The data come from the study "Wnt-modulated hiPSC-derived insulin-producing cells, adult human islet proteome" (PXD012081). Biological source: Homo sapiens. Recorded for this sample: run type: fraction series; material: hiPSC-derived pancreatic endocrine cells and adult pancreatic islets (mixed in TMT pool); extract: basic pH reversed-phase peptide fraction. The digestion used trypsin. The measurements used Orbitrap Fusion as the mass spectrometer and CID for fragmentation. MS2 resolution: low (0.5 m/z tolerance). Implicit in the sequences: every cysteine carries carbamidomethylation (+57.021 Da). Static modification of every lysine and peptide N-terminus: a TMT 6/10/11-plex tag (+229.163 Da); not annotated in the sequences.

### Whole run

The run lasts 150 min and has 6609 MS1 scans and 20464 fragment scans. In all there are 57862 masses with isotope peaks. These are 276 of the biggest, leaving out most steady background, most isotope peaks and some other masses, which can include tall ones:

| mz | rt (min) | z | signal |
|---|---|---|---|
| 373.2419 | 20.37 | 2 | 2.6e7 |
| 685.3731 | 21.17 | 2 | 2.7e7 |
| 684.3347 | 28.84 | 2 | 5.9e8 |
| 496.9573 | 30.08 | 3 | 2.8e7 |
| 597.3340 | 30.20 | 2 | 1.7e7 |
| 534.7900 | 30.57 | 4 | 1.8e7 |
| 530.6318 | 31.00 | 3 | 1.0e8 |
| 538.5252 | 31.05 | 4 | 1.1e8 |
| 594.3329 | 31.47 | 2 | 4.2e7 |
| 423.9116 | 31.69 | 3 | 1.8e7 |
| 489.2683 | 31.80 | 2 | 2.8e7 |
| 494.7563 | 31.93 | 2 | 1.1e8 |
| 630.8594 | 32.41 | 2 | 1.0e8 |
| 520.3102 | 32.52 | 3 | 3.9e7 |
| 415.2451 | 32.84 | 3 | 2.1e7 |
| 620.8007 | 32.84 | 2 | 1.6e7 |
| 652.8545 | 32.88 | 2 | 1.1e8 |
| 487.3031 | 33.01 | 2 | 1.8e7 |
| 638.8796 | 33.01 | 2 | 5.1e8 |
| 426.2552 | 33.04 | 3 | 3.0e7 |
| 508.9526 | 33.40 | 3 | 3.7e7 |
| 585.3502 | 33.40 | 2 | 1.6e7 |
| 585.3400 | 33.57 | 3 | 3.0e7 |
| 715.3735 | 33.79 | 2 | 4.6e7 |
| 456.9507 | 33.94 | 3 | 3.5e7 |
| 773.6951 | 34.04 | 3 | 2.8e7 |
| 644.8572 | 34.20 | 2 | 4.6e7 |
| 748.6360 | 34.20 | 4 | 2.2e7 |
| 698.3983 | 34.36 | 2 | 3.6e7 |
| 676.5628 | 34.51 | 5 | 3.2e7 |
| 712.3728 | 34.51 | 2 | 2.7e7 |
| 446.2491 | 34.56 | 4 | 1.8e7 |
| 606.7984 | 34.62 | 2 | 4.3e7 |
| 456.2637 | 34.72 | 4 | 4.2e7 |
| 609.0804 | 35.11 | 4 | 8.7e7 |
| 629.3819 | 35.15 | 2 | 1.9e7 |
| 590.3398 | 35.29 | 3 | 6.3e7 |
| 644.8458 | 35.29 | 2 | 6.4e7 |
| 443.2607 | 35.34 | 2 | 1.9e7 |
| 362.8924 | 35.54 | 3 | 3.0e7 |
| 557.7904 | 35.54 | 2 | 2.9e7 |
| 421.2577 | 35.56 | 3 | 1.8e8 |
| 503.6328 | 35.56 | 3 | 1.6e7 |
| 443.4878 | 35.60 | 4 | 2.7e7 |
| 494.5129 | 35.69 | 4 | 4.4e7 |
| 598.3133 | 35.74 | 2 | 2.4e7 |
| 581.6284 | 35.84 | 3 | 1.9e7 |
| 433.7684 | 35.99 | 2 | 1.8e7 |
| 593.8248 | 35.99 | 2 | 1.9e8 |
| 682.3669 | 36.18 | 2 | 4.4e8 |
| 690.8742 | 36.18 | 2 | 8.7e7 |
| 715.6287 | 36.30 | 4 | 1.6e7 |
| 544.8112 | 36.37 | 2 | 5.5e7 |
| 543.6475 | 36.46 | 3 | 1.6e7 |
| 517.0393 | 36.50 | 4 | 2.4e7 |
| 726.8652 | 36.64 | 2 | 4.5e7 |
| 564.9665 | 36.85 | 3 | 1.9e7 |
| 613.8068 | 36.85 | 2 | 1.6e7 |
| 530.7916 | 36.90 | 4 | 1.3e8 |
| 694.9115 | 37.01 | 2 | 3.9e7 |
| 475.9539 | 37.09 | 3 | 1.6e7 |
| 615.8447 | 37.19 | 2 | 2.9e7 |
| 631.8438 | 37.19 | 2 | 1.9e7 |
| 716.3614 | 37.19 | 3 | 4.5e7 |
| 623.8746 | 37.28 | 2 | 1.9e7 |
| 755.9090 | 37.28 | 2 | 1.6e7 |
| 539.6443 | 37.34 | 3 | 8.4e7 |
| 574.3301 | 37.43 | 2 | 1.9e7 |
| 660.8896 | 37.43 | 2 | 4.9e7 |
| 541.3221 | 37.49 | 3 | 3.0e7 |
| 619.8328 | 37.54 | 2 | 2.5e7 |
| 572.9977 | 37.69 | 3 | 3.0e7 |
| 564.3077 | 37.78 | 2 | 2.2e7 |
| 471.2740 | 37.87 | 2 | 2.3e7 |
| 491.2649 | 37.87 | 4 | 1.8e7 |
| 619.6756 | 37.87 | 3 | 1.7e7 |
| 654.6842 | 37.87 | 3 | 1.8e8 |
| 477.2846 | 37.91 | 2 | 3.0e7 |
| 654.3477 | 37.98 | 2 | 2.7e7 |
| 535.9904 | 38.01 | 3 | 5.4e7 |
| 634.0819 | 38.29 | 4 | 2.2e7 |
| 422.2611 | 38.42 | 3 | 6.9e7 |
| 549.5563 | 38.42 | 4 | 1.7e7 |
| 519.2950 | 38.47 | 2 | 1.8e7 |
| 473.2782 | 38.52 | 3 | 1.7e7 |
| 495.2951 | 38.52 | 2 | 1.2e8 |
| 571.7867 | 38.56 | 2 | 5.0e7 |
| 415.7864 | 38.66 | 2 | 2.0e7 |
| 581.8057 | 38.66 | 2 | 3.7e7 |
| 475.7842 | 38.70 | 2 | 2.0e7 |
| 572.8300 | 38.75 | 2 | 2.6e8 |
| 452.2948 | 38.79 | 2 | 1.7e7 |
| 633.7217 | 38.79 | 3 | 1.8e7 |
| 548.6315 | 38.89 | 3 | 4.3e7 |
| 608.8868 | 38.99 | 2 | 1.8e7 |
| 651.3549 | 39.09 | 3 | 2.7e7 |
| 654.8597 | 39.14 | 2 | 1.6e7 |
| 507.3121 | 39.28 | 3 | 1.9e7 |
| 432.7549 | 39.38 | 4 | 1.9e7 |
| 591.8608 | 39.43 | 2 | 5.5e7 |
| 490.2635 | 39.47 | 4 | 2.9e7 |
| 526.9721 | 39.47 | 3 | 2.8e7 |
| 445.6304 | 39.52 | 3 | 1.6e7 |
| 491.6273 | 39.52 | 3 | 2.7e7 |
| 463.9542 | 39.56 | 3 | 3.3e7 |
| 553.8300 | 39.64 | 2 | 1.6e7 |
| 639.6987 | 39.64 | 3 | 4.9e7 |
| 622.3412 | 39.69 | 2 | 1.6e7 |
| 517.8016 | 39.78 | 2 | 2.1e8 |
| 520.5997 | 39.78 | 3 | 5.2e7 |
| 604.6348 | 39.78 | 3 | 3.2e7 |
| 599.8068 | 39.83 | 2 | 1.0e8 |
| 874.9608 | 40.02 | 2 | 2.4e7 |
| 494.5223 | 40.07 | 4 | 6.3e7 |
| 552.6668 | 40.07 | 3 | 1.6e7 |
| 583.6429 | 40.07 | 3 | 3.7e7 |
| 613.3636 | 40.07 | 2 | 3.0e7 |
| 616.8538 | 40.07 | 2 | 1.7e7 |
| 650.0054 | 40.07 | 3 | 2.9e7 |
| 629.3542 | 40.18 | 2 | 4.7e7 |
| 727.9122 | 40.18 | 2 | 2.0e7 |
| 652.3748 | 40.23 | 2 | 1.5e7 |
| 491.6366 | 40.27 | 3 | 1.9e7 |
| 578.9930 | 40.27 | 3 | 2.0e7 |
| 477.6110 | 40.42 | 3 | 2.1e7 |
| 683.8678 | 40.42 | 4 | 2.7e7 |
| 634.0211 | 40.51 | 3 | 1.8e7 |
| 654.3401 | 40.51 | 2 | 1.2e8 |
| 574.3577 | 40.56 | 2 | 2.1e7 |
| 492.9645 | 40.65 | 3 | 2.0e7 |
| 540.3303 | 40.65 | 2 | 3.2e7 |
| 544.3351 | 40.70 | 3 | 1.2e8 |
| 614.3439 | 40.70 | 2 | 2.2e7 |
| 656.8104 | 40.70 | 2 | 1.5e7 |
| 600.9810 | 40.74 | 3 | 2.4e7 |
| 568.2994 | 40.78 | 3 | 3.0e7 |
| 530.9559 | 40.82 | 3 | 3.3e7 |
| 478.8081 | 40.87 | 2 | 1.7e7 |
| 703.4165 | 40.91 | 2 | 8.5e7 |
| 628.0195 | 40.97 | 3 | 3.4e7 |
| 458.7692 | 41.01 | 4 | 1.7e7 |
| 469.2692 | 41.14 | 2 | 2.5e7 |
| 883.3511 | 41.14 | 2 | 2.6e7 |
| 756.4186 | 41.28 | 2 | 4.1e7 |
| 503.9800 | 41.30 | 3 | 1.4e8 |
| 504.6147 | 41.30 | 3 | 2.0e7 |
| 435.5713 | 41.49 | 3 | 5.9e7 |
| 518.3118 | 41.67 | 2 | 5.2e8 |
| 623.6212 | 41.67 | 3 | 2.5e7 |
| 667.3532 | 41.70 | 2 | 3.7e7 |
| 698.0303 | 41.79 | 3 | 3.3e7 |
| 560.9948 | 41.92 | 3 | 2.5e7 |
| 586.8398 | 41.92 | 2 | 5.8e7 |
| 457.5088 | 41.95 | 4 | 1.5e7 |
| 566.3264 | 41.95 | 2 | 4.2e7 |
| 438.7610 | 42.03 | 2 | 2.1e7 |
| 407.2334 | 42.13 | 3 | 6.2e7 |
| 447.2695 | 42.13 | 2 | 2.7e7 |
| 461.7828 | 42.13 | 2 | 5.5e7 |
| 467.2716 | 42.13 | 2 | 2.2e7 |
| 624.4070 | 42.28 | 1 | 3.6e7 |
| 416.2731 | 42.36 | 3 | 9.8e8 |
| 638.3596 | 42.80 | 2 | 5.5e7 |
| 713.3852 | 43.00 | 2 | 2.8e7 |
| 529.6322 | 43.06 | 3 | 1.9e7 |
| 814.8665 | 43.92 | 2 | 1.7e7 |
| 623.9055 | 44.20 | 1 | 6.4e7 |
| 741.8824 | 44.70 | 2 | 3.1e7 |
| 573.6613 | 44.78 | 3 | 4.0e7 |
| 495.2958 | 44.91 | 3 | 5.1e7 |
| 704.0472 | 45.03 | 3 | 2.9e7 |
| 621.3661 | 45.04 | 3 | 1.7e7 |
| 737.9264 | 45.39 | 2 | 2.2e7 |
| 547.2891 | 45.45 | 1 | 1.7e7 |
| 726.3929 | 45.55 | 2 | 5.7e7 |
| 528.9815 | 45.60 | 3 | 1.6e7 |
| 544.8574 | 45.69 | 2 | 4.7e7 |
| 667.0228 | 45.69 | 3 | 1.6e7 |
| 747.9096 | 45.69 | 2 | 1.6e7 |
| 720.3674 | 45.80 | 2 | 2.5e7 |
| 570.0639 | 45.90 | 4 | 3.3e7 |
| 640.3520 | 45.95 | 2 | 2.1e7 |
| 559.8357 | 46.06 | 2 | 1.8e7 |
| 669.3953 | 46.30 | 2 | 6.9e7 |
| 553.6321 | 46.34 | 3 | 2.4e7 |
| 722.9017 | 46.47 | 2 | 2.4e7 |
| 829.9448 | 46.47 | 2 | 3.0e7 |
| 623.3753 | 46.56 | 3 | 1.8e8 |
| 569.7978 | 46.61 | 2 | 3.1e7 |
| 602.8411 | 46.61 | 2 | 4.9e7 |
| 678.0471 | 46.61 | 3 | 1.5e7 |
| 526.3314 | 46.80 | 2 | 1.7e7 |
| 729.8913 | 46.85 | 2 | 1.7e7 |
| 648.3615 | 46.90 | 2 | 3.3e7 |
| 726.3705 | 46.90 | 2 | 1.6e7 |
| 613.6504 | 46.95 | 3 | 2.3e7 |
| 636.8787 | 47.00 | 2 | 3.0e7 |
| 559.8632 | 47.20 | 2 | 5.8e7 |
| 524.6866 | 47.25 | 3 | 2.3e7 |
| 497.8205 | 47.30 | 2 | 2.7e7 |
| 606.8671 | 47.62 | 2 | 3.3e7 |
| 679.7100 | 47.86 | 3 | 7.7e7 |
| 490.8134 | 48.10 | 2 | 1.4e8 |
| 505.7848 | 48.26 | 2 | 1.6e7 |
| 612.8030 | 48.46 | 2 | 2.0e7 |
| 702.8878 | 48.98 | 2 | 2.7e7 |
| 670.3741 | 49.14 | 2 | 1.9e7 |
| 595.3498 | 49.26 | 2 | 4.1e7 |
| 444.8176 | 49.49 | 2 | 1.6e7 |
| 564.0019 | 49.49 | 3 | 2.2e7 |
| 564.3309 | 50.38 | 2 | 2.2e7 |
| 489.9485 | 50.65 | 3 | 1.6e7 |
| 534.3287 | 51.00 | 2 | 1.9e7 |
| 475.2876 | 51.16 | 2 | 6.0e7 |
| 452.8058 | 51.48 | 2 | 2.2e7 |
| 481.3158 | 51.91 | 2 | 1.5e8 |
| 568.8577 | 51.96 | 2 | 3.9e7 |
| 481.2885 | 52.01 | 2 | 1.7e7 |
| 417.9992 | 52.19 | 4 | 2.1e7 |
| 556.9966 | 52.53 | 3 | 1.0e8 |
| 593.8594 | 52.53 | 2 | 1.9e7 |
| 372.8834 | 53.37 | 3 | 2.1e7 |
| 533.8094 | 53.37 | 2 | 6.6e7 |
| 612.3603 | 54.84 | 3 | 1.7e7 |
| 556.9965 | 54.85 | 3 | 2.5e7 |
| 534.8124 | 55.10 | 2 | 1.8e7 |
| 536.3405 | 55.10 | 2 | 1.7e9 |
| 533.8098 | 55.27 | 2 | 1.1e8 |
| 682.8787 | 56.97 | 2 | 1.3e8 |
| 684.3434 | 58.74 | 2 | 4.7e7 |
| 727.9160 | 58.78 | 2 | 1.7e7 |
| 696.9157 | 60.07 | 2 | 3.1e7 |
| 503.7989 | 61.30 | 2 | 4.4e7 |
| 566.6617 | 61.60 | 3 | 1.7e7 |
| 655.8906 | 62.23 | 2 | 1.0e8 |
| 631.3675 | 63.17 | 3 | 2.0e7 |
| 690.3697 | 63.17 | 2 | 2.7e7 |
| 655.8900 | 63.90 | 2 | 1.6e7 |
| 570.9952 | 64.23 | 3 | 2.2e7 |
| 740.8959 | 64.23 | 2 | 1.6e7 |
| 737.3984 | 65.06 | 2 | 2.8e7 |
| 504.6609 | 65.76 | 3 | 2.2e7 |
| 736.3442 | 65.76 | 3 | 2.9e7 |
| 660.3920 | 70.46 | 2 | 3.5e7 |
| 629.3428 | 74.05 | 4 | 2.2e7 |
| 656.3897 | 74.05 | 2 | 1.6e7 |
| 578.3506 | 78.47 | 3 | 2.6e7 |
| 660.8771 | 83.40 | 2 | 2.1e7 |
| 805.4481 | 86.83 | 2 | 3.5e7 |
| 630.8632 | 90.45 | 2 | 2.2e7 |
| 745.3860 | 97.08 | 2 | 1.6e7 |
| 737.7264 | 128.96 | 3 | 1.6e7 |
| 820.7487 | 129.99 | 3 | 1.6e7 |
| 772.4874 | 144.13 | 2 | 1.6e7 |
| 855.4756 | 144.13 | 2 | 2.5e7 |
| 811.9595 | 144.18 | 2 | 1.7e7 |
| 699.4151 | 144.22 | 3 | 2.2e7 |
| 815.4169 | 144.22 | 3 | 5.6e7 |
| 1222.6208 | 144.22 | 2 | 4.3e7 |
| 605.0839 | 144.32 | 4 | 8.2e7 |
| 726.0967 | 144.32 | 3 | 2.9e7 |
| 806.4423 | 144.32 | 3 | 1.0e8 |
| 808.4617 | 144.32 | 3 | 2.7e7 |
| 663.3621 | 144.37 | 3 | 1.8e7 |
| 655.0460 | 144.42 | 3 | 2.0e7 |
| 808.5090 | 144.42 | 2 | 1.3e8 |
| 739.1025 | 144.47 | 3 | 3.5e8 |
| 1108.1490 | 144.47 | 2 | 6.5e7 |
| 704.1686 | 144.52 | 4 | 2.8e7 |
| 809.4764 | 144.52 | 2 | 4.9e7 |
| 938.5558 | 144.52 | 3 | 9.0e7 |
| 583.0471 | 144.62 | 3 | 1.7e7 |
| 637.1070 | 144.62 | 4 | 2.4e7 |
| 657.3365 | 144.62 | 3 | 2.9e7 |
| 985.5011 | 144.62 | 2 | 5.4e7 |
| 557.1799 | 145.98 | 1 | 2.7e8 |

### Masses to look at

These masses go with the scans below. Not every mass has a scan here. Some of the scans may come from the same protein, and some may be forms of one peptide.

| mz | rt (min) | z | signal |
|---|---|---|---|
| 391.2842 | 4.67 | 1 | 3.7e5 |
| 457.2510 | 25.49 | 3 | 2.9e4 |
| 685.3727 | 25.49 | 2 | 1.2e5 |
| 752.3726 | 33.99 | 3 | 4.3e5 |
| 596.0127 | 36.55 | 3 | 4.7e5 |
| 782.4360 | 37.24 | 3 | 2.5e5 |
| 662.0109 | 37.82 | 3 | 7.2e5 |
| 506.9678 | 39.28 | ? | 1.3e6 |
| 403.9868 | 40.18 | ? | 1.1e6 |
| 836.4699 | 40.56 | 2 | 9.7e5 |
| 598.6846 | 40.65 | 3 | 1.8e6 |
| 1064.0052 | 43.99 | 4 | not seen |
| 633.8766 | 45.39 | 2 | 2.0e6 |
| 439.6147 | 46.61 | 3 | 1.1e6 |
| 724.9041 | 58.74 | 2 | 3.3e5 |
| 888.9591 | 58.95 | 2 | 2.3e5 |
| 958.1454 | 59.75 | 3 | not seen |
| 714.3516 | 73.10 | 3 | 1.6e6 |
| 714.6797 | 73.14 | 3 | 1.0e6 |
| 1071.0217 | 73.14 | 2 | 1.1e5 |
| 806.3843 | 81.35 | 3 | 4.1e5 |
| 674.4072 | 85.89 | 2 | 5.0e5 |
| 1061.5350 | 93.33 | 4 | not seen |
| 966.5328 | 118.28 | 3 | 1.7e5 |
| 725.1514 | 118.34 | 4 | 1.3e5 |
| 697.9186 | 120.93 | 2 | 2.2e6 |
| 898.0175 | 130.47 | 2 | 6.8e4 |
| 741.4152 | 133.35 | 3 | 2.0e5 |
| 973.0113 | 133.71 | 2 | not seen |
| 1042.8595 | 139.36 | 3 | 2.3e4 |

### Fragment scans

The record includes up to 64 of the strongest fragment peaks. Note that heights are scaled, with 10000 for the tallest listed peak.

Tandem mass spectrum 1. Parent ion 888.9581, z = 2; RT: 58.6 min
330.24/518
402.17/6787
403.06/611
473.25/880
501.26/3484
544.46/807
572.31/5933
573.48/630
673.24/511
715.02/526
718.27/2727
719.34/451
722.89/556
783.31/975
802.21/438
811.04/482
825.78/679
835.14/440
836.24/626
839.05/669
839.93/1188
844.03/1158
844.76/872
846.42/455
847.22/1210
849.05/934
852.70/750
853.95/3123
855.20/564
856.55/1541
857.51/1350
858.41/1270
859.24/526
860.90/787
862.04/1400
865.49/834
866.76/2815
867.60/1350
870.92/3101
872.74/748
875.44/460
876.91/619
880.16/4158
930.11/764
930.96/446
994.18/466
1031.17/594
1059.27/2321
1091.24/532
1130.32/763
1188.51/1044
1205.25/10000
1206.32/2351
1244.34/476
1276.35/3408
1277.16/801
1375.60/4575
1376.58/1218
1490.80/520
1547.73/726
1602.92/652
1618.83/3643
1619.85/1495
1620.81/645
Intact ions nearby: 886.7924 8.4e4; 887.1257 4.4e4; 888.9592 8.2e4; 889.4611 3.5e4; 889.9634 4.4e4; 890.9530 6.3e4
Rank 1: GDVAPNFEANTTVGR
Confidence: 99%
Protein: Peroxiredoxin-6 (PRDX6, P30041)
Peak assignments:
| m/z | ion |
|---|---|
| 402.17 | b2 |
| 403.06 | b2 13C |
| 473.25 | a3 |
| 501.26 | b3 |
| 572.31 | b4 |
| 573.48 | b4 13C |
| 718.27 | y7 |
| 719.34 | y7 13C |
| 783.31 | b6 |
| 847.22 | y8 |
| 880.16 | p-H2O^2 |
| 1059.27 | b8 |
| 1130.32 | b9 |
| 1188.51 | y11-NH3 |
| 1205.25 | y11 |
| 1206.32 | y11 13C |
| 1244.34 | b10 |
| 1276.35 | y12 |
| 1277.16 | y12 13C |
| 1375.60 | y13 |
| 1376.58 | y13 13C |
| 1490.80 | y14 |
| 1602.92 | b14 |

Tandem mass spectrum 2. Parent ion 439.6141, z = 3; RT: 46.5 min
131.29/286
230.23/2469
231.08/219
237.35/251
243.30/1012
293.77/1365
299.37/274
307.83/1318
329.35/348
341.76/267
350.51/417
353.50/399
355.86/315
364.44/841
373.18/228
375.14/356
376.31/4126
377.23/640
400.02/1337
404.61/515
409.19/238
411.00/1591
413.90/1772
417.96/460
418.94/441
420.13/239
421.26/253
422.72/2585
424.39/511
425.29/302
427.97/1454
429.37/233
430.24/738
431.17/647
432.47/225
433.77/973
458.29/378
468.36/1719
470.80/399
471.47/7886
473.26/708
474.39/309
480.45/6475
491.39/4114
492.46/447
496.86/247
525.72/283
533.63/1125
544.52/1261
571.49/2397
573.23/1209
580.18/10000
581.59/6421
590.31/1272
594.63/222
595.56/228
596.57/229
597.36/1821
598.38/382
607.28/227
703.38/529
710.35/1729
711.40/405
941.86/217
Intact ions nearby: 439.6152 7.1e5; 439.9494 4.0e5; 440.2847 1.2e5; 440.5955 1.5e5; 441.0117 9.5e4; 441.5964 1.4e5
Rank 1: VRELVDK
Confidence: 99%
Protein: Clathrin interactor 1 (CLINT1, Q14677)
Peak assignments:
| m/z | ion |
|---|---|
| 243.30 | b2^2 |
| 307.83 | b3^2 |
| 329.35 | b1 |
| 364.44 | b4^2 |
| 376.31 | y1 |
| 377.23 | y1 13C |
| 413.90 | b5^2 |
| 433.77 | p-H2O^3 |
| 468.36 | b2-NH3 |
| 471.47 | b6^2 |
| 491.39 | y2 |
| 492.46 | y2 13C |
| 573.23 | y3-NH3 |
| 590.31 | y3 |
| 597.36 | b3-NH3 |
| 598.38 | b3-NH3 13C |
| 703.38 | y4 |

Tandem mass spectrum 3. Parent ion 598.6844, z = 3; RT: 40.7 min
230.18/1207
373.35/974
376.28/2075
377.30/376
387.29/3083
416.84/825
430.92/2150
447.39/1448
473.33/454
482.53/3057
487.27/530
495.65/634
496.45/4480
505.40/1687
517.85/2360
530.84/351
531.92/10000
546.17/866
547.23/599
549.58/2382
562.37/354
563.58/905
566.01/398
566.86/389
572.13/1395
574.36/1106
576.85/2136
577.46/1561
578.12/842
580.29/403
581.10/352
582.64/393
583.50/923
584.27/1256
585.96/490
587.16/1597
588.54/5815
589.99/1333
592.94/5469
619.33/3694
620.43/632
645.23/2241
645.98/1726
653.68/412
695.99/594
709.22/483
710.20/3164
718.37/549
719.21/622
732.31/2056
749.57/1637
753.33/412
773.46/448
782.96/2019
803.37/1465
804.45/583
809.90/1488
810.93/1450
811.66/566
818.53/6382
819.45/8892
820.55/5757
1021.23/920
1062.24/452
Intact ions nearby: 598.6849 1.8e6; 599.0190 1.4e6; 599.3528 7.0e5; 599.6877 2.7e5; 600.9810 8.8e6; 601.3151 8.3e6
Rank 1: KGESMALNEK
Confidence: 99%
Protein: G protein-coupled receptor kinase 5 (GRK5, P34947)
Peak assignments:
| m/z | ion |
|---|---|
| 376.28 | y1 |
| 377.30 | y1 13C |
| 387.29 | b3^2 |
| 430.92 | b4^2 |
| 496.45 | b5^2 |
| 505.40 | y2 |
| 531.92 | b6^2 |
| 588.54 | b7^2 |
| 592.94 | p-H2O^3 |
| 619.33 | y3 |
| 620.43 | y3 13C |
| 645.23 | b8^2 |
| 710.20 | b9^2 |
| 732.31 | y4 |
| 773.46 | b3 |
| 803.37 | y5 |
| 804.45 | y5 13C |

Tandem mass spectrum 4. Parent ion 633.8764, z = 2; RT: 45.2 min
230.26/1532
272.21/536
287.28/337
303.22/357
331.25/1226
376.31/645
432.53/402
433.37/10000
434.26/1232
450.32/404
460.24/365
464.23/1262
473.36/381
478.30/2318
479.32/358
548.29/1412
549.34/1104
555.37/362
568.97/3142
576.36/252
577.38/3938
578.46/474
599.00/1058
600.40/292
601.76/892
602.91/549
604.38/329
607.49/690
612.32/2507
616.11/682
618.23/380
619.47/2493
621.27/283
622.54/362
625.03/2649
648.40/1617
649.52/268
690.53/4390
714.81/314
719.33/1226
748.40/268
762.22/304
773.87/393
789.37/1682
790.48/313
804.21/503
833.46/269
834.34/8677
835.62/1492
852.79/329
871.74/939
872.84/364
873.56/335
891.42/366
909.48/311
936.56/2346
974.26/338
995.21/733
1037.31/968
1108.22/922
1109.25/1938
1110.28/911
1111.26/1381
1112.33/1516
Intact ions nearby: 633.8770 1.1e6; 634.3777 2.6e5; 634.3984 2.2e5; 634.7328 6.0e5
Rank 1: TFVAADGK
Confidence: 99%
Protein: Glia-derived nexin (SERPINE2, P07093)
Peak assignments:
| m/z | ion |
|---|---|
| 303.22 | a1 |
| 331.25 | b1 |
| 376.31 | y1 |
| 433.37 | y2 |
| 434.26 | y2 13C |
| 450.32 | a2 |
| 460.24 | b2-H2O |
| 478.30 | b2 |
| 479.32 | b2 13C |
| 548.29 | y3 |
| 577.38 | b3 |
| 578.46 | b3 13C |
| 619.47 | y4 |
| 625.03 | p-H2O^2 |
| 648.40 | b4 |
| 649.52 | b4 13C |
| 690.53 | y5 |
| 719.33 | b5 |
| 789.37 | y6 |
| 790.48 | y6 13C |
| 834.34 | b6 |
| 873.56 | b7-H2O |
| 891.42 | b7 |
| 936.56 | y7 |

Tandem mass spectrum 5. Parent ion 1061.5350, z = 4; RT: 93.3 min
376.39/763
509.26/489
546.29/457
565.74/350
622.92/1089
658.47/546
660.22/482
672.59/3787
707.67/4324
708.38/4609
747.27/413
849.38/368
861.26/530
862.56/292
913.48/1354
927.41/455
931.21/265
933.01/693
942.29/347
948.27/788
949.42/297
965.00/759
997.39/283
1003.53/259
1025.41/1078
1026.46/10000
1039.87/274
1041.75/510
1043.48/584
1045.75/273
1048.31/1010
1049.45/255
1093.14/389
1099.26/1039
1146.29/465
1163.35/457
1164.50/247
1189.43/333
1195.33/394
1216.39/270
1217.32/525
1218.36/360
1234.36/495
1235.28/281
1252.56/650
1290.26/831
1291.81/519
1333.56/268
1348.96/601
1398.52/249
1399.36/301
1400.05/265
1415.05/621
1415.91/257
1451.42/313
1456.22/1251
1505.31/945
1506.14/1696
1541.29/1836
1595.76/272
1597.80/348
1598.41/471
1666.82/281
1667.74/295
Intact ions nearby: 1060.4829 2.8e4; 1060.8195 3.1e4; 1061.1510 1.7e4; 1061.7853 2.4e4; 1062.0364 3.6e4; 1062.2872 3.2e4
Rank 1: STRPGSSDINVAPGEQGPDQEETNTLVANTSNSNGLK
Confidence: 99%
Protein: Proton-coupled zinc antiporter SLC30A1 (SLC30A1, Q9Y6M5)
Peak assignments:
| m/z | ion |
|---|---|
| 376.39 | y1 |
| 509.26 | b8^2 |
| 565.74 | b9^2 |
| 622.92 | b10^2 |
| 672.59 | b11^2 |
| 707.67 | b12^2 |
| 747.27 | y5 |
| 849.38 | b15^2 |
| 913.48 | b16^2 |
| 1048.31 | b19^2 |
| 1291.81 | b23^2 |
| 1333.56 | y11 |
| 1399.36 | b25^2 |
| 1505.31 | b27^2 |
| 1597.80 | b29^2 |

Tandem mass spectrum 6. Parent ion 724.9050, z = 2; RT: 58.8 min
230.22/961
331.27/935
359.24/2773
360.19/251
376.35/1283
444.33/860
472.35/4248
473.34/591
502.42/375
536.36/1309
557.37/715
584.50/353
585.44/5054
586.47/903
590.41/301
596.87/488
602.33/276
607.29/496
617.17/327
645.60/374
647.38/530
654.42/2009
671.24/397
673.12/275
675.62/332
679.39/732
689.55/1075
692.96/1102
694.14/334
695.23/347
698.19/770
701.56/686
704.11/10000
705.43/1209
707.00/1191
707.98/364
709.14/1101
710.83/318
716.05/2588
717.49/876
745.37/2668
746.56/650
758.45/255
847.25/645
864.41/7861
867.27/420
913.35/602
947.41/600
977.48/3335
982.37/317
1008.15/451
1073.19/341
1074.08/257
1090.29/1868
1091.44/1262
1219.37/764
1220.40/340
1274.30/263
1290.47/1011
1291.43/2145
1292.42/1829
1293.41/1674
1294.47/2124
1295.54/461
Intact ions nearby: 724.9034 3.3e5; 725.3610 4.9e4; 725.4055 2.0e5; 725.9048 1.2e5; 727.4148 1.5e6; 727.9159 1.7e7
Rank 1: ELICPACK
Confidence: 99%
Protein: E3 ubiquitin-protein ligase TRIM36 (TRIM36, Q9NQ86)
Peak assignments:
| m/z | ion |
|---|---|
| 331.27 | a1 |
| 359.24 | b1 |
| 360.19 | b1 13C |
| 376.35 | y1 |
| 444.33 | a2 |
| 472.35 | b2 |
| 473.34 | b2 13C |
| 536.36 | y2 |
| 557.37 | a3 |
| 585.44 | b3 |
| 586.47 | b3 13C |
| 590.41 | y3-NH3 |
| 607.29 | y3 |
| 716.05 | p-H2O^2 |
| 745.37 | b4 |
| 746.56 | b4 13C |
| 864.41 | y5 |
| 977.48 | y6 |

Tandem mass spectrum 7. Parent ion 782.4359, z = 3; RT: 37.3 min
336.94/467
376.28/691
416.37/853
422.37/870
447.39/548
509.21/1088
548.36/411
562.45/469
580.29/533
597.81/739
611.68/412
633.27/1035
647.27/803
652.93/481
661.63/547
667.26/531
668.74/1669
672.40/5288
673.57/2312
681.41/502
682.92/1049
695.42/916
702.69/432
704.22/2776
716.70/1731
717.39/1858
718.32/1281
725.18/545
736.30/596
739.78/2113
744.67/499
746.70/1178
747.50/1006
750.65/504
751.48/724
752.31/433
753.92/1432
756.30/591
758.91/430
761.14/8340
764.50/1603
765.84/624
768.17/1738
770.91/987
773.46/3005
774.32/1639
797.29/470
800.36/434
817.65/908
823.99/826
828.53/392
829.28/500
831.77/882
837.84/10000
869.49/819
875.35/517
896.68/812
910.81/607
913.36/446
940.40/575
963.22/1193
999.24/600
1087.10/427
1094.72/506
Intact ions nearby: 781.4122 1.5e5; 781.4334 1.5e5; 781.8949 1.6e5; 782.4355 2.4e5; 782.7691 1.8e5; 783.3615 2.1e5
Rank 1: EKDSEEQQLQPQAK
Confidence: 99%
Protein: BCL-6 corepressor-like protein 1 (BCORL1, Q5H9F3)
Peak assignments:
| m/z | ion |
|---|---|
| 416.37 | b3^2 |
| 447.39 | y2 |
| 652.93 | b7^2 |
| 672.40 | y4 |
| 673.57 | y4 13C |
| 716.70 | b2 |
| 773.46 | b9^2 |
| 831.77 | b3 |
| 837.84 | b10^2 |
| 896.68 | y6-NH3 |

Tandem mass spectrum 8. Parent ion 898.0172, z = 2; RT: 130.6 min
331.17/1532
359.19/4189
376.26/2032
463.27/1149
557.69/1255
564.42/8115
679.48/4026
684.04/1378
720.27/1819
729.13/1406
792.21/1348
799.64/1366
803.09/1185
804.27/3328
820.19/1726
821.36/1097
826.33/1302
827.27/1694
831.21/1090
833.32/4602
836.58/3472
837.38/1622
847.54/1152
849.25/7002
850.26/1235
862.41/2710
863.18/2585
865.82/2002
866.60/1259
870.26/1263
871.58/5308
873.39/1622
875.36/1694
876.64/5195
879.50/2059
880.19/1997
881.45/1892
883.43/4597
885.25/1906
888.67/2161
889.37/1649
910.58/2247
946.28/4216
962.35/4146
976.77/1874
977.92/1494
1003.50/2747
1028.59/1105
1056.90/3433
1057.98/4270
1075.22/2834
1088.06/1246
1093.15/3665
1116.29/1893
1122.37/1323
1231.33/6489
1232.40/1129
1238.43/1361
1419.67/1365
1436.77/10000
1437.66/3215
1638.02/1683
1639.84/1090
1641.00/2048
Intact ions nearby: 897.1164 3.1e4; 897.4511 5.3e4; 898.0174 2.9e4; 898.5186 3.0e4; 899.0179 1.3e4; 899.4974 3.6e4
Rank 1: EPTYLLGIDTSK
Confidence: 99%
Protein: WD repeat-containing protein 89 (WDR89, Q96FK6)
Peak assignments:
| m/z | ion |
|---|---|
| 331.17 | a1 |
| 359.19 | b1 |
| 376.26 | y1 |
| 463.27 | y2 |
| 564.42 | y3 |
| 679.48 | y4 |
| 720.27 | b4 |
| 792.21 | y5 |
| 833.32 | b5 |
| 849.25 | y6 |
| 850.26 | y6 13C |
| 946.28 | b6 |
| 962.35 | y7 |
| 1003.50 | b7 |
| 1231.33 | b9 |
| 1232.40 | b9 13C |
| 1238.43 | y9 |
| 1419.67 | b11 |
| 1436.77 | y11 |
| 1437.66 | y11 13C |

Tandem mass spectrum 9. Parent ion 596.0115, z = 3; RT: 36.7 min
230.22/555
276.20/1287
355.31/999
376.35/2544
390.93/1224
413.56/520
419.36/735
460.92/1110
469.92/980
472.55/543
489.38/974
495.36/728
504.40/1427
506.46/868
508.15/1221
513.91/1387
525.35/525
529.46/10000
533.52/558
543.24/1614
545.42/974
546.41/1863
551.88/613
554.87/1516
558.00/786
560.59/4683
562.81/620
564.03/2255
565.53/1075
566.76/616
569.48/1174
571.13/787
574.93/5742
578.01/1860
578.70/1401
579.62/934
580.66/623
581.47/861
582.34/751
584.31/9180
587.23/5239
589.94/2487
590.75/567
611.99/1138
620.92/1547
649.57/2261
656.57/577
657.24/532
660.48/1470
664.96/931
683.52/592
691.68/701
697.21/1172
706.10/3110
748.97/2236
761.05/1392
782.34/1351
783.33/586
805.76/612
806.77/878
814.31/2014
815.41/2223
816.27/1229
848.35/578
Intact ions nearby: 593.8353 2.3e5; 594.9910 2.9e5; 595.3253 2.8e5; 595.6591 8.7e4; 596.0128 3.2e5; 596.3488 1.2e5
Rank 1: TGHIAAGTSTNGIK
Confidence: 99%
Protein: N(4)-(beta-N-acetylglucosaminyl)-L-asparaginase (AGA, P20933)
Peak assignments:
| m/z | ion |
|---|---|
| 355.31 | b5^2 |
| 376.35 | y1 |
| 390.93 | b6^2 |
| 419.36 | b7^2 |
| 469.92 | b8^2 |
| 489.38 | y2 |
| 525.35 | b3 |
| 529.46 | y3-NH3 |
| 546.41 | y3 |
| 564.03 | b10^2 |
| 574.93 | y10^2 |
| 611.99 | b11-H2O^2 |
| 620.92 | b11^2 |
| 649.57 | b12^2 |
| 660.48 | y4 |
| 706.10 | b13^2 |
| 848.35 | y6 |

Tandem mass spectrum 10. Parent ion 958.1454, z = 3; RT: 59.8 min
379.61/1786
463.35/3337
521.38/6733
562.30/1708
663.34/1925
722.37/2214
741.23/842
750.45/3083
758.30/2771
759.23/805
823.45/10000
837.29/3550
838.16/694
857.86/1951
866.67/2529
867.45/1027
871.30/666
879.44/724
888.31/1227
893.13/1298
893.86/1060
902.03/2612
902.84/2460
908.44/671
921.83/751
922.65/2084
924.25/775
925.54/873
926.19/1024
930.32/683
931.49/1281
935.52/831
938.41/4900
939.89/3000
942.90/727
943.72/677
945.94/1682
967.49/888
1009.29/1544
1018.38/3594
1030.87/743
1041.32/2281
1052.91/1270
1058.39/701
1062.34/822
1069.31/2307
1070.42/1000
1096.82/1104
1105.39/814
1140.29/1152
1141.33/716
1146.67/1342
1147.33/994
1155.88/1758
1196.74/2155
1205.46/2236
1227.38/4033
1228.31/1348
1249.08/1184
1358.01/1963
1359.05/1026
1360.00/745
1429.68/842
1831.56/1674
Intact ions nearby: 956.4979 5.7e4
Rank 1: TGVRDPADVSSESDSAMTSSTVSK
Confidence: 99%
Protein: Beclin 1-associated autophagy-related key regulator (ATG14, Q6ZNE5)
Peak assignments:
| m/z | ion |
|---|---|
| 379.61 | b5^2 |
| 463.35 | y2 |
| 521.38 | b8^2 |
| 562.30 | y3 |
| 663.34 | y4 |
| 722.37 | b12^2 |
| 741.23 | b5-NH3 |
| 750.45 | y5 |
| 758.30 | b5 |
| 759.23 | b5 13C |
| 823.45 | y14^2 or b14^2 |
| 837.29 | y6 |
| 838.16 | y6 13C |
| 857.86 | b15-H2O^2 or y15-H2O^2 |
| 866.67 | y15^2 or b15^2 |
| 893.86 | b16-NH3^2 or b16-H2O^2 |
| 908.44 | b7-H2O |
| 926.19 | b7 |
| 938.41 | y7 |
| 1009.29 | y18^2 or b18-H2O^2 |
| 1018.38 | b18^2 |
| 1041.32 | b8 |
| 1052.91 | b19-H2O^2 |
| 1058.39 | y19^2 |
| 1062.34 | b19^2 |
| 1069.31 | y8 |
| 1070.42 | y8 13C |
| 1105.39 | b20^2 |
| 1140.29 | y9 or b9 |
| 1155.88 | b21^2 |
| 1205.46 | b22^2 |
| 1227.38 | y10 or b10 |
| 1249.08 | b23^2 |
| 1429.68 | y12 |
| 1831.56 | y16 |

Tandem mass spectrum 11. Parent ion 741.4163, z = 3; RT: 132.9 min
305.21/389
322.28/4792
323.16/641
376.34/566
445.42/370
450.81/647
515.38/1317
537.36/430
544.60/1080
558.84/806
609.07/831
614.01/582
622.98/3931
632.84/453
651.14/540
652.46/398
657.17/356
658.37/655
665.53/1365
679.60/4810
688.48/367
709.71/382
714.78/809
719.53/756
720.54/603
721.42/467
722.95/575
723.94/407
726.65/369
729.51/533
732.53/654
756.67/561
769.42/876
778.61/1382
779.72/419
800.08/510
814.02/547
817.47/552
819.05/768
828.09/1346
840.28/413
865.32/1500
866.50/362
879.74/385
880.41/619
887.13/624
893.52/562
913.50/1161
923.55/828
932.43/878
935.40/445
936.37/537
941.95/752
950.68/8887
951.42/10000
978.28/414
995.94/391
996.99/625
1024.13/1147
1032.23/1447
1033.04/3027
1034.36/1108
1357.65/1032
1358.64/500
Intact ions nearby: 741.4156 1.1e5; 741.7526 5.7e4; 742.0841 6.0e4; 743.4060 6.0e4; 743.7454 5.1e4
Rank 1: EALKESQLPTVMDFR
Confidence: 99%
Protein: Apolipoprotein B-100 (APOB, P04114)
Peak assignments:
| m/z | ion |
|---|---|
| 322.28 | y2 |
| 450.81 | b4^2 |
| 515.38 | b5^2 or a3 |
| 558.84 | b6^2 |
| 622.98 | b7^2 |
| 679.60 | b8^2 |
| 769.42 | b10-H2O^2 |
| 778.61 | b10^2 |
| 828.09 | b11^2 |
| 840.28 | y12^2 |
| 865.32 | y7 |
| 866.50 | y7 13C |
| 893.52 | b12^2 |
| 923.55 | y14-H2O^2 |
| 932.43 | y14^2 |
| 951.42 | b13^2 |
| 1357.65 | b8 |
| 1358.64 | b8 13C |

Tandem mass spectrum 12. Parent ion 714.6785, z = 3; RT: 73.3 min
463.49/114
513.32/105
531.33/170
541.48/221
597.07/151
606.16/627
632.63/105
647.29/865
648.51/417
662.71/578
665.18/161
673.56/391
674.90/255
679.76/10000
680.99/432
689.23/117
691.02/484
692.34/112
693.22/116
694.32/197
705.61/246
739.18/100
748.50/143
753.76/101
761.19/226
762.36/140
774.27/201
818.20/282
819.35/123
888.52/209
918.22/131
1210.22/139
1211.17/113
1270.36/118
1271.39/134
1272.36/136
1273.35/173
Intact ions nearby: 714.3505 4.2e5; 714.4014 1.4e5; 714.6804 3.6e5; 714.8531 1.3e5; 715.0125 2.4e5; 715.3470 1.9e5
Rank 1: VDSAATSGYEIGN[Deamidated]PPDYR
Confidence: 80%
Protein: Low molecular weight phosphotyrosine protein phosphatase (ACP1, P24666), if the peptide is right
Peak assignments:
| m/z | ion |
|---|---|
| 541.48 | b9^2 |
| 606.16 | b10^2 |
| 647.29 | y5 |
| 662.71 | b11^2 |
| 673.56 | b5 |
| 691.02 | b12^2 |
| 774.27 | b6 |

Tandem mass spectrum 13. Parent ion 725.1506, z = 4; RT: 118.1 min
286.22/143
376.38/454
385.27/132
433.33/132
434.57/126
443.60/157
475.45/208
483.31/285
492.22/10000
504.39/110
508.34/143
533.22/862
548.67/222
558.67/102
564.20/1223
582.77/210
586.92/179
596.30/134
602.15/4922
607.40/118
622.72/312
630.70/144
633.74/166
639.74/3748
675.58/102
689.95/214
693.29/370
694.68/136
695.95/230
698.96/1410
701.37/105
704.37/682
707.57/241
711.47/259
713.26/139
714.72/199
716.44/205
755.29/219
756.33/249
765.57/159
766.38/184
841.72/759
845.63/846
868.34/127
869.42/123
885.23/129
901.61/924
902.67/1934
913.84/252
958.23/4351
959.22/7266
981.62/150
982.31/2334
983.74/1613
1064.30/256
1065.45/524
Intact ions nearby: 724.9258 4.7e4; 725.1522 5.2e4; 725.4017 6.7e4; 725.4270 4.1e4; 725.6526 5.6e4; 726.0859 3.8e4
Rank 1: RAACQEAQVFGNQLIPPNAQVK
Confidence: 90%
Protein: Acylglycerol kinase, mitochondrial (AGK, Q53H12)
Peak assignments:
| m/z | ion |
|---|---|
| 376.38 | y1 |
| 475.45 | y2 |
| 492.22 | y7^2 |
| 695.95 | b10^2 |
| 845.63 | b13^2 |
| 958.23 | b15^2 |
| 982.31 | y7 |

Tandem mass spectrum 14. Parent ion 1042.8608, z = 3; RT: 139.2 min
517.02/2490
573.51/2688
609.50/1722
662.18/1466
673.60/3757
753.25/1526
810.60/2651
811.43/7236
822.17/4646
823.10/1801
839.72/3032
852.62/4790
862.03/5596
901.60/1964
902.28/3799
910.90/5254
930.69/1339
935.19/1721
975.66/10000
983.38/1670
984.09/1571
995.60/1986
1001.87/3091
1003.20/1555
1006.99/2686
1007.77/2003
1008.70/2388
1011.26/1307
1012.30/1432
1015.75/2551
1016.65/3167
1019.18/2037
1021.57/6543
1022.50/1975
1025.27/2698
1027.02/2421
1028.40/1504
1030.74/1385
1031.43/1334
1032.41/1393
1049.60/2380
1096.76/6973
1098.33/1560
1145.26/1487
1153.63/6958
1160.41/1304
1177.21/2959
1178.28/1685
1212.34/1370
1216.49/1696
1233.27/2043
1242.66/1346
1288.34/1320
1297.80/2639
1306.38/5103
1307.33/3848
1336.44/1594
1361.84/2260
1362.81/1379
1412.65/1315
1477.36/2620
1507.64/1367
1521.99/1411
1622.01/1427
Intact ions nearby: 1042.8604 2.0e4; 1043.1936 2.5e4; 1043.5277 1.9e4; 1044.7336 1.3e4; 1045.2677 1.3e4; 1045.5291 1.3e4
Rank 1: KVQAFLAECDTVEQNICQETER
Confidence: 99%
Protein: BAG family molecular chaperone regulator 1 (BAG1, Q99933)
Peak assignments:
| m/z | ion |
|---|---|
| 517.02 | b5^2 or y4-NH3 |
| 573.51 | b6^2 |
| 662.18 | y5 |
| 673.60 | b8^2 |
| 753.25 | b9^2 |
| 811.43 | y13^2 |
| 822.17 | y6 |
| 823.10 | y6 13C |
| 910.90 | b12^2 |
| 935.19 | y7 |
| 975.66 | b13^2 |
| 1032.41 | b5 or y8-NH3 |
| 1096.76 | b15^2 |
| 1160.41 | y9-NH3 |
| 1177.21 | y9 |
| 1178.28 | y9 13C |
| 1216.49 | b7 |
| 1233.27 | b17^2 |
| 1306.38 | y10 |
| 1307.33 | y10 13C |
| 1361.84 | b19^2 |
| 1412.65 | b20^2 |

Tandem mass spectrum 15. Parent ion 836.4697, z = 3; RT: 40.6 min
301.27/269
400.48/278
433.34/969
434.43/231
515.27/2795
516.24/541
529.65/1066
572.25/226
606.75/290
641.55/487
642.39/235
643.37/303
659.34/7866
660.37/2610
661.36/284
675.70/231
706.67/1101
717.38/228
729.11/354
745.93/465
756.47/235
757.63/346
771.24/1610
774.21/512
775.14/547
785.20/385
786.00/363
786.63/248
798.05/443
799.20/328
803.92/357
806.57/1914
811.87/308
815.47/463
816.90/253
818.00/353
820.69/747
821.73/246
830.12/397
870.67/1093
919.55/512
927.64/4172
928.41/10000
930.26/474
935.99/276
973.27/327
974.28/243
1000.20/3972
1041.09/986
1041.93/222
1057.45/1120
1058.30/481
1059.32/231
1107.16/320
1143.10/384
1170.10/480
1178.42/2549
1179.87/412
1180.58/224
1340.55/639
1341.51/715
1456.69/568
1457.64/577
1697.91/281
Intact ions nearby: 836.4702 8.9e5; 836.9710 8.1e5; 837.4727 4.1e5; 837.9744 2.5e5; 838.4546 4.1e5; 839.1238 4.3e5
Rank 1: none found

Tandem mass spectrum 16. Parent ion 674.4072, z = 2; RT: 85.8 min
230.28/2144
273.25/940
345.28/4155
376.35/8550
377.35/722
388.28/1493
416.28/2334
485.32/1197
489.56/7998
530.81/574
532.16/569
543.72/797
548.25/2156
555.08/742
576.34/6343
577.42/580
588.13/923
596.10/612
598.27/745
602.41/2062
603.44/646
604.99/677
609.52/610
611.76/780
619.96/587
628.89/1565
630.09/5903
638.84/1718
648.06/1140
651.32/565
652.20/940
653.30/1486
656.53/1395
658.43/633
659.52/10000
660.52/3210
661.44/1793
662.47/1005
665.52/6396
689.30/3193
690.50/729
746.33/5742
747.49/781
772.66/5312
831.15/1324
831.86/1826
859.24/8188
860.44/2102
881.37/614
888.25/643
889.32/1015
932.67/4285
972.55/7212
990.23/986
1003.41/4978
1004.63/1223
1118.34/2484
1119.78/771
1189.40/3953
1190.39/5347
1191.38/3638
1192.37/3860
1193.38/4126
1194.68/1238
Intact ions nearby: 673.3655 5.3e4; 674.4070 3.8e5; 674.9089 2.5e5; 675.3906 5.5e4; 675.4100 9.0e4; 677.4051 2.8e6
Rank 1: DACLGIIK
Confidence: 99%
Protein: Ubiquitin-protein ligase E3C (UBE3C, Q15386)
Peak assignments:
| m/z | ion |
|---|---|
| 345.28 | b1 |
| 376.35 | y1 |
| 377.35 | y1 13C |
| 388.28 | a2 |
| 416.28 | b2 |
| 489.56 | y2 |
| 548.25 | a3 |
| 576.34 | b3 |
| 577.42 | b3 13C |
| 602.41 | y3 |
| 603.44 | y3 13C |
| 659.52 | y4 |
| 660.52 | y4 13C |
| 665.52 | p-H2O^2 |
| 689.30 | b4 |
| 746.33 | b5 |
| 747.49 | b5 13C |
| 772.66 | y5 |
| 932.67 | y6 |
| 972.55 | b7 |

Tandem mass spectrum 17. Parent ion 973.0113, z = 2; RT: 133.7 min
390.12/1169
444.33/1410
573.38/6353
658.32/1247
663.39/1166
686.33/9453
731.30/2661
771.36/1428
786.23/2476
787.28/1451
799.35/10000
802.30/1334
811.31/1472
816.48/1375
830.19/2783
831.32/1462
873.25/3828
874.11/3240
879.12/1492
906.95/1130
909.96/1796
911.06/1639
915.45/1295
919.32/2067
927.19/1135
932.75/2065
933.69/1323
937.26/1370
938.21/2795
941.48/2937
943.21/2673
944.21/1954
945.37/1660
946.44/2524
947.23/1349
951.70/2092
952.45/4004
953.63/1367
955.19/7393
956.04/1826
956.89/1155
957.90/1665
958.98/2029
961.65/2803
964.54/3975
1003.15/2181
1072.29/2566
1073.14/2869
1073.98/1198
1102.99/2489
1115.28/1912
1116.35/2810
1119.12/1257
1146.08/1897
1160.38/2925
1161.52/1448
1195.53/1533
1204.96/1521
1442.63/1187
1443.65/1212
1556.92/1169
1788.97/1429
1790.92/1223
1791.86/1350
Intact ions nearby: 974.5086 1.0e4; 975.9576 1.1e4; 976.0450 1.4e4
Rank 1: CLNNVIESPGLNVMR
Confidence: 90%
Protein: Band 4.1-like protein 5 (EPB41L5, Q9HCM4)
Peak assignments:
| m/z | ion |
|---|---|
| 390.12 | b1 |
| 731.30 | b4 |
| 786.23 | y7 |
| 787.28 | y7 13C |
| 802.30 | a5 |
| 830.19 | b5 |
| 831.32 | b5 13C |
| 873.25 | y8 |
| 915.45 | a6 |
| 943.21 | b6 |
| 944.21 | b6 13C |
| 1072.29 | b7 |
| 1115.28 | y10 |
| 1442.63 | y13 |
| 1443.65 | y13 13C |

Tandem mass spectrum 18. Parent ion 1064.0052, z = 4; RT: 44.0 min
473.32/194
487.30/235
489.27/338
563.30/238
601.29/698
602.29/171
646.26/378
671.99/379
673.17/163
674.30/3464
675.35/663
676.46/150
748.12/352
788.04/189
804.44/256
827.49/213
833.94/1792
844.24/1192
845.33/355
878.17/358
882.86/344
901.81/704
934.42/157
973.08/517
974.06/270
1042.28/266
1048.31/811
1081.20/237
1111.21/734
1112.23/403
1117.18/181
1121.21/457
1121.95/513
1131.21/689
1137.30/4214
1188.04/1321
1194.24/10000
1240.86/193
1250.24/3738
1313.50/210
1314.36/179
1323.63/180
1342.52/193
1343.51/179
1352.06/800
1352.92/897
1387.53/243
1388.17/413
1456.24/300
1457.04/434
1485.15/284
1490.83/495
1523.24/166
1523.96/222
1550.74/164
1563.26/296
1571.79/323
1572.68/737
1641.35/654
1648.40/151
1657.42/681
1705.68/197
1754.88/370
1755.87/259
Rank 1: no confident match

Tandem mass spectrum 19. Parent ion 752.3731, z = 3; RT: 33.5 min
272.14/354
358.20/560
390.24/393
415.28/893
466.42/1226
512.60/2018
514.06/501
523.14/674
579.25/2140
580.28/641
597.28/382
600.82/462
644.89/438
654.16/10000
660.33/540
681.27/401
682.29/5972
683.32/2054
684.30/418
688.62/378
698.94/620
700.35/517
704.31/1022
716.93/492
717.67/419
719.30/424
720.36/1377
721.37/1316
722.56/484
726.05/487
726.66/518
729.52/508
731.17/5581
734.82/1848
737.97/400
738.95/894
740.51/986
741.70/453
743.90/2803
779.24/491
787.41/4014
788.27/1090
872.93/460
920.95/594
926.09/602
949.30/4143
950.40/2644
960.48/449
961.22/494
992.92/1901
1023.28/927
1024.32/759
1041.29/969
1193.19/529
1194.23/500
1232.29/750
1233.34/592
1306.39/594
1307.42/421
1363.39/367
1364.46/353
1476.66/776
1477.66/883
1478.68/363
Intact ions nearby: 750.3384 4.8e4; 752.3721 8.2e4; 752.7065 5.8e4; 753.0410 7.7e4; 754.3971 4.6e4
Rank 1: QGPP[Oxidation]GPP[Oxidation]GP[Oxidation]P[Oxidation]GPP[Oxidation]SFP[Oxidation]GPHR
Confidence: 50%
Also possible: QGPP[Oxidation]GPP[Oxidation]GP[Oxidation]P[Oxidation]GP[Oxidation]PSFP[Oxidation]GPHR 15%
Protein: Collagen alpha-1(XVIII) chain (COL18A1, P39060), if the peptide is right
Peak assignments (best match):
| m/z | ion |
|---|---|
| 358.20 | b1 |
| 415.28 | b2 |
| 466.42 | y4 |
| 512.60 | y9^2 or b3 |
| 579.25 | y5 |
| 580.28 | y5 13C |
| 654.16 | y12^2 |
| 682.29 | b5 or y13^2 |
| 738.95 | y14^2 |
| 787.41 | y15^2 |
| 920.95 | y18^2 |
| 949.30 | y19^2 or b8 |
| 1023.28 | y9 |
| 1024.32 | y9 13C |
| 1041.29 | b19^2 |
| 1306.39 | y12 |
| 1307.42 | y12 13C |
| 1476.66 | y14 |
| 1477.66 | y14 13C |

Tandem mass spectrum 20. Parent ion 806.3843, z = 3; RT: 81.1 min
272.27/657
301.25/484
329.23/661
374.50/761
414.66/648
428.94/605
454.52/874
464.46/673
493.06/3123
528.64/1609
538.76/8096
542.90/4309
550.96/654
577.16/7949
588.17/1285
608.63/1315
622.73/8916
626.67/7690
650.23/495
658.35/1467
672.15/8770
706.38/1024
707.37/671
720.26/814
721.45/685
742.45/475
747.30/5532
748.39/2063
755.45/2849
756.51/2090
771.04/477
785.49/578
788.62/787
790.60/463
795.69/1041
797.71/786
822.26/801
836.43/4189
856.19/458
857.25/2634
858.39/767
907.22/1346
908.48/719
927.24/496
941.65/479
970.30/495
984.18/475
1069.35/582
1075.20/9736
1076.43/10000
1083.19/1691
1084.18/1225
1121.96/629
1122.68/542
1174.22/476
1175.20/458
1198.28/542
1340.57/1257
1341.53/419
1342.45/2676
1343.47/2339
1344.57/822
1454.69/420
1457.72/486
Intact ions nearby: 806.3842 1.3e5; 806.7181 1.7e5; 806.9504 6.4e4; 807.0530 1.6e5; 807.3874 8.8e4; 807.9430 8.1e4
Rank 1: HYYYAGVCVPACPPNTYR
Confidence: 99%
Protein: Insulin-like growth factor 1 receptor (IGF1R, P08069)
Peak assignments:
| m/z | ion |
|---|---|
| 454.52 | y7^2 |
| 493.06 | b6^2 |
| 588.17 | y10^2 |
| 622.73 | b8^2 |
| 650.23 | y5 |
| 672.15 | b9^2 |
| 720.26 | b10^2 |
| 747.30 | y6 |
| 748.39 | y6 13C |
| 856.19 | b4 |
| 907.22 | y7 |
| 927.24 | b5 |
| 984.18 | b6 |
| 1075.20 | y9 |
| 1083.19 | b7 |
| 1084.18 | b7 13C |
| 1121.96 | b17^2 |
| 1174.22 | y10 |
| 1342.45 | b9 |
| 1343.47 | b9 13C |

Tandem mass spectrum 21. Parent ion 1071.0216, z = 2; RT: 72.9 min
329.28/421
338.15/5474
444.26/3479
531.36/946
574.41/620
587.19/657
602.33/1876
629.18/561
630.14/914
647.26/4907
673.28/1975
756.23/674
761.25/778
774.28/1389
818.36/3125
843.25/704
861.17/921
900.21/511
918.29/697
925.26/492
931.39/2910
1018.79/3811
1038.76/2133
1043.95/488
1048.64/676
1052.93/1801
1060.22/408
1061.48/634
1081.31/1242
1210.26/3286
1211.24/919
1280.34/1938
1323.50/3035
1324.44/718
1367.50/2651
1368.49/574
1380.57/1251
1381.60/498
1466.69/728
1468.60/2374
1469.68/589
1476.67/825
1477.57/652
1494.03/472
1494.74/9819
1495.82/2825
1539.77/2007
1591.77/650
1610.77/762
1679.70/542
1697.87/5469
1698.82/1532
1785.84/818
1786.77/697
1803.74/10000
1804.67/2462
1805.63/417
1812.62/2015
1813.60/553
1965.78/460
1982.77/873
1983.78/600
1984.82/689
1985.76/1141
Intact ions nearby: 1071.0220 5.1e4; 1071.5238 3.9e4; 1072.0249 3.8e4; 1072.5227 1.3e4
Rank 1: VDSAATSGYEIGNPPDYR
Confidence: 99%
Protein: Low molecular weight phosphotyrosine protein phosphatase (ACP1, P24666)
Peak assignments:
| m/z | ion |
|---|---|
| 329.28 | b1 |
| 338.15 | y2 |
| 444.26 | b2 |
| 531.36 | b3 |
| 574.41 | a4 |
| 602.33 | b4 |
| 629.18 | y5-H2O |
| 630.14 | y5-NH3 |
| 647.26 | y5 |
| 673.28 | b5 |
| 756.23 | b6-H2O |
| 761.25 | y6 |
| 774.28 | b6 |
| 818.36 | y7 |
| 843.25 | b7-H2O |
| 861.17 | b7 |
| 900.21 | b8-H2O |
| 918.29 | b8 |
| 931.39 | y8 |
| 1081.31 | b9 |
| 1210.26 | b10 |
| 1211.24 | b10 13C |
| 1280.34 | y11 |
| 1323.50 | b11 |
| 1324.44 | b11 13C |
| 1367.50 | y12 |
| 1368.49 | y12 13C |
| 1380.57 | b12 |
| 1381.60 | b12 13C |
| 1466.69 | a13 |
| 1468.60 | y13 |
| 1469.68 | y13 13C |
| 1476.67 | b13-H2O |
| 1494.74 | b13 |
| 1495.82 | b13 13C |
| 1539.77 | y14 |
| 1591.77 | b14 |
| 1610.77 | y15 |
| 1679.70 | y16-H2O |
| 1697.87 | y16 |
| 1698.82 | y16 13C |
| 1785.84 | b16-H2O |
| 1803.74 | b16 |
| 1804.67 | b16 13C |
| 1812.62 | y17 |
| 1813.60 | y17 13C |

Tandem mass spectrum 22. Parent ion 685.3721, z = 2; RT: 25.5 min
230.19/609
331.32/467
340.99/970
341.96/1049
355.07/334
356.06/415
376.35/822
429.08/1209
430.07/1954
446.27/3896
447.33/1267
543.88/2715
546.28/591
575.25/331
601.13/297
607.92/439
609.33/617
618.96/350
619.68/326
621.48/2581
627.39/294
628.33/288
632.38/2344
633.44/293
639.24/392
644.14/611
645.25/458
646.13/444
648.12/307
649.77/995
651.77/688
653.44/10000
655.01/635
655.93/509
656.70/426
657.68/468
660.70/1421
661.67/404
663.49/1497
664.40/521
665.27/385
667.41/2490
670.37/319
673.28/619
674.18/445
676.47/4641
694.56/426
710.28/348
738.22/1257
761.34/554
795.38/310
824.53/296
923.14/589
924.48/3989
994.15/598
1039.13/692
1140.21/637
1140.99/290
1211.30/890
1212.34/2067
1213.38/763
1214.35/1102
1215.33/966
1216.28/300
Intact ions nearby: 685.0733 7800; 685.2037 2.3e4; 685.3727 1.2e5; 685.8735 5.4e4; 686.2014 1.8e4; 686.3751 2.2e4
Rank 1: TDYEGQAK
Confidence: 99%
Protein: Acylglycerol kinase, mitochondrial (AGK, Q53H12)
Peak assignments:
| m/z | ion |
|---|---|
| 331.32 | b1 |
| 376.35 | y1 |
| 446.27 | b2 |
| 447.33 | y2 |
| 575.25 | y3 |
| 609.33 | b3 |
| 632.38 | y4 |
| 633.44 | y4 13C |
| 676.47 | p-H2O^2 |
| 738.22 | b4 |
| 761.34 | y5 |
| 795.38 | b5 |
| 924.48 | y6 |

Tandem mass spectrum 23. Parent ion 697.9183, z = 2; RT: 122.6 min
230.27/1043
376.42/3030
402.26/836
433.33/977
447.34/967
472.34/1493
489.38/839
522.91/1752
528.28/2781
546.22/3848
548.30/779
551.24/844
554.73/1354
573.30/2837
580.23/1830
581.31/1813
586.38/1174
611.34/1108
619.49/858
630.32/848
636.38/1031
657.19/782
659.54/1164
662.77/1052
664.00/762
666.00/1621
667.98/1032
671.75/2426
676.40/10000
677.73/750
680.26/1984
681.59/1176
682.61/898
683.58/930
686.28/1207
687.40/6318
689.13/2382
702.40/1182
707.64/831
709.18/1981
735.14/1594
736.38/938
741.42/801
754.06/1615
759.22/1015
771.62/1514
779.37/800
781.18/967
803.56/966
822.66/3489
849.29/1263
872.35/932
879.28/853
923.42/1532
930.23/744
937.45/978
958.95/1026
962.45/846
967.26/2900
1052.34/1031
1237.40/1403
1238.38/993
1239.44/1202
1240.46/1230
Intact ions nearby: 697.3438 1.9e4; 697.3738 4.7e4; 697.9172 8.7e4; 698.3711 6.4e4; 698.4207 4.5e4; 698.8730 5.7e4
Rank 1: DIDYLIGK
Confidence: 98%
Protein: E3 ubiquitin-protein ligase TRIM36 (TRIM36, Q9NQ86)
Peak assignments:
| m/z | ion |
|---|---|
| 376.42 | y1 |
| 433.33 | y2 |
| 528.28 | y3-H2O |
| 546.22 | y3 |
| 573.30 | b3 |
| 659.54 | y4 |
| 689.13 | p-H2O^2 |
| 822.66 | y5 |
| 849.29 | b5 |
| 937.45 | y6 |
| 962.45 | b6 |

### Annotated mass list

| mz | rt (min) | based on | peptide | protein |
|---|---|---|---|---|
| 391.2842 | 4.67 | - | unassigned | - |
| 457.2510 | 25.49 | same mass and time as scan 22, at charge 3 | TDYEGQAK | AGK |
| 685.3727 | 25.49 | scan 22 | TDYEGQAK | AGK |
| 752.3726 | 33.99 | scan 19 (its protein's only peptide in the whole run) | QGPP[Oxidation]GPP[Oxidation]GP[Oxidation]P[Oxidation]GPP[Oxidation]SFP[Oxidation]GPHR (uncertain) | COL18A1, if the peptide is right (rests on one peptide) |
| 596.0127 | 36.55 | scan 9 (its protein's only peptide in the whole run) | TGHIAAGTSTNGIK | AGA (rests on one peptide) |
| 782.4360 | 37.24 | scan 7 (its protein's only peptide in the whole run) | EKDSEEQQLQPQAK | BCORL1 (rests on one peptide) |
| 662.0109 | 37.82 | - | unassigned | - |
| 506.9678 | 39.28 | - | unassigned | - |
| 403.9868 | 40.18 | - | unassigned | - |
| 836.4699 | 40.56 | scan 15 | unassigned | - |
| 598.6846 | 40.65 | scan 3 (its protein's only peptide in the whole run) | KGESMALNEK | GRK5 (rests on one peptide) |
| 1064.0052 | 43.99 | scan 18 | unassigned | - |
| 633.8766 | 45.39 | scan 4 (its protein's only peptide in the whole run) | TFVAADGK | SERPINE2 (rests on one peptide) |
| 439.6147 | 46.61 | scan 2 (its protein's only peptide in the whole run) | VRELVDK | CLINT1 (rests on one peptide) |
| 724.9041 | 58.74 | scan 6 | ELICPACK | TRIM36 |
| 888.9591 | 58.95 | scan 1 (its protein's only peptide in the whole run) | GDVAPNFEANTTVGR | PRDX6 (rests on one peptide) |
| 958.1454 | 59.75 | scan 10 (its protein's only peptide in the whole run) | TGVRDPADVSSESDSAMTSSTVSK | ATG14 (rests on one peptide) |
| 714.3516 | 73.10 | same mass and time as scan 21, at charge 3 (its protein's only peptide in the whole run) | VDSAATSGYEIGNPPDYR | ACP1 (rests on one peptide) |
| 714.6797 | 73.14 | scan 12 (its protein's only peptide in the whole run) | VDSAATSGYEIGN[Deamidated]PPDYR (uncertain) | ACP1, if the peptide is right (rests on one peptide) |
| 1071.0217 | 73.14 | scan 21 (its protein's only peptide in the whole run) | VDSAATSGYEIGNPPDYR | ACP1 (rests on one peptide) |
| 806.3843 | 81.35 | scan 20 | HYYYAGVCVPACPPNTYR | IGF1R |
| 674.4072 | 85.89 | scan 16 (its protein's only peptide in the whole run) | DACLGIIK | UBE3C (rests on one peptide) |
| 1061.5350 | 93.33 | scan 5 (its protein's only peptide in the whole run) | STRPGSSDINVAPGEQGPDQEETNTLVANTSNSNGLK | SLC30A1 (rests on one peptide) |
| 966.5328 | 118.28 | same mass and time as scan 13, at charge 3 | RAACQEAQVFGNQLIPPNAQVK | AGK |
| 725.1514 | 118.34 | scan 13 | RAACQEAQVFGNQLIPPNAQVK | AGK |
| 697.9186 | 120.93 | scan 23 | DIDYLIGK | TRIM36 |
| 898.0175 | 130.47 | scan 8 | EPTYLLGIDTSK | WDR89 |
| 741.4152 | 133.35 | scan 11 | EALKESQLPTVMDFR | APOB |
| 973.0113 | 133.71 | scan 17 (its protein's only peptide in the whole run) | CLNNVIESPGLNVMR | EPB41L5 (rests on one peptide) |
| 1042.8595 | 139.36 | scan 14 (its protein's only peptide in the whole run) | KVQAFLAECDTVEQNICQETER | BAG1 (rests on one peptide) |

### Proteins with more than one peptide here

- Scans 6 and 23: 2 peptides of E3 ubiquitin-protein ligase TRIM36 (TRIM36, Q9NQ86). These scans cover residues 30-37 and 263-270 of its 728 residues.
- Scans 13 and 22: 2 peptides of Acylglycerol kinase, mitochondrial (AGK, Q53H12). These scans cover residues 40-61 and 100-107 of its 422 residues.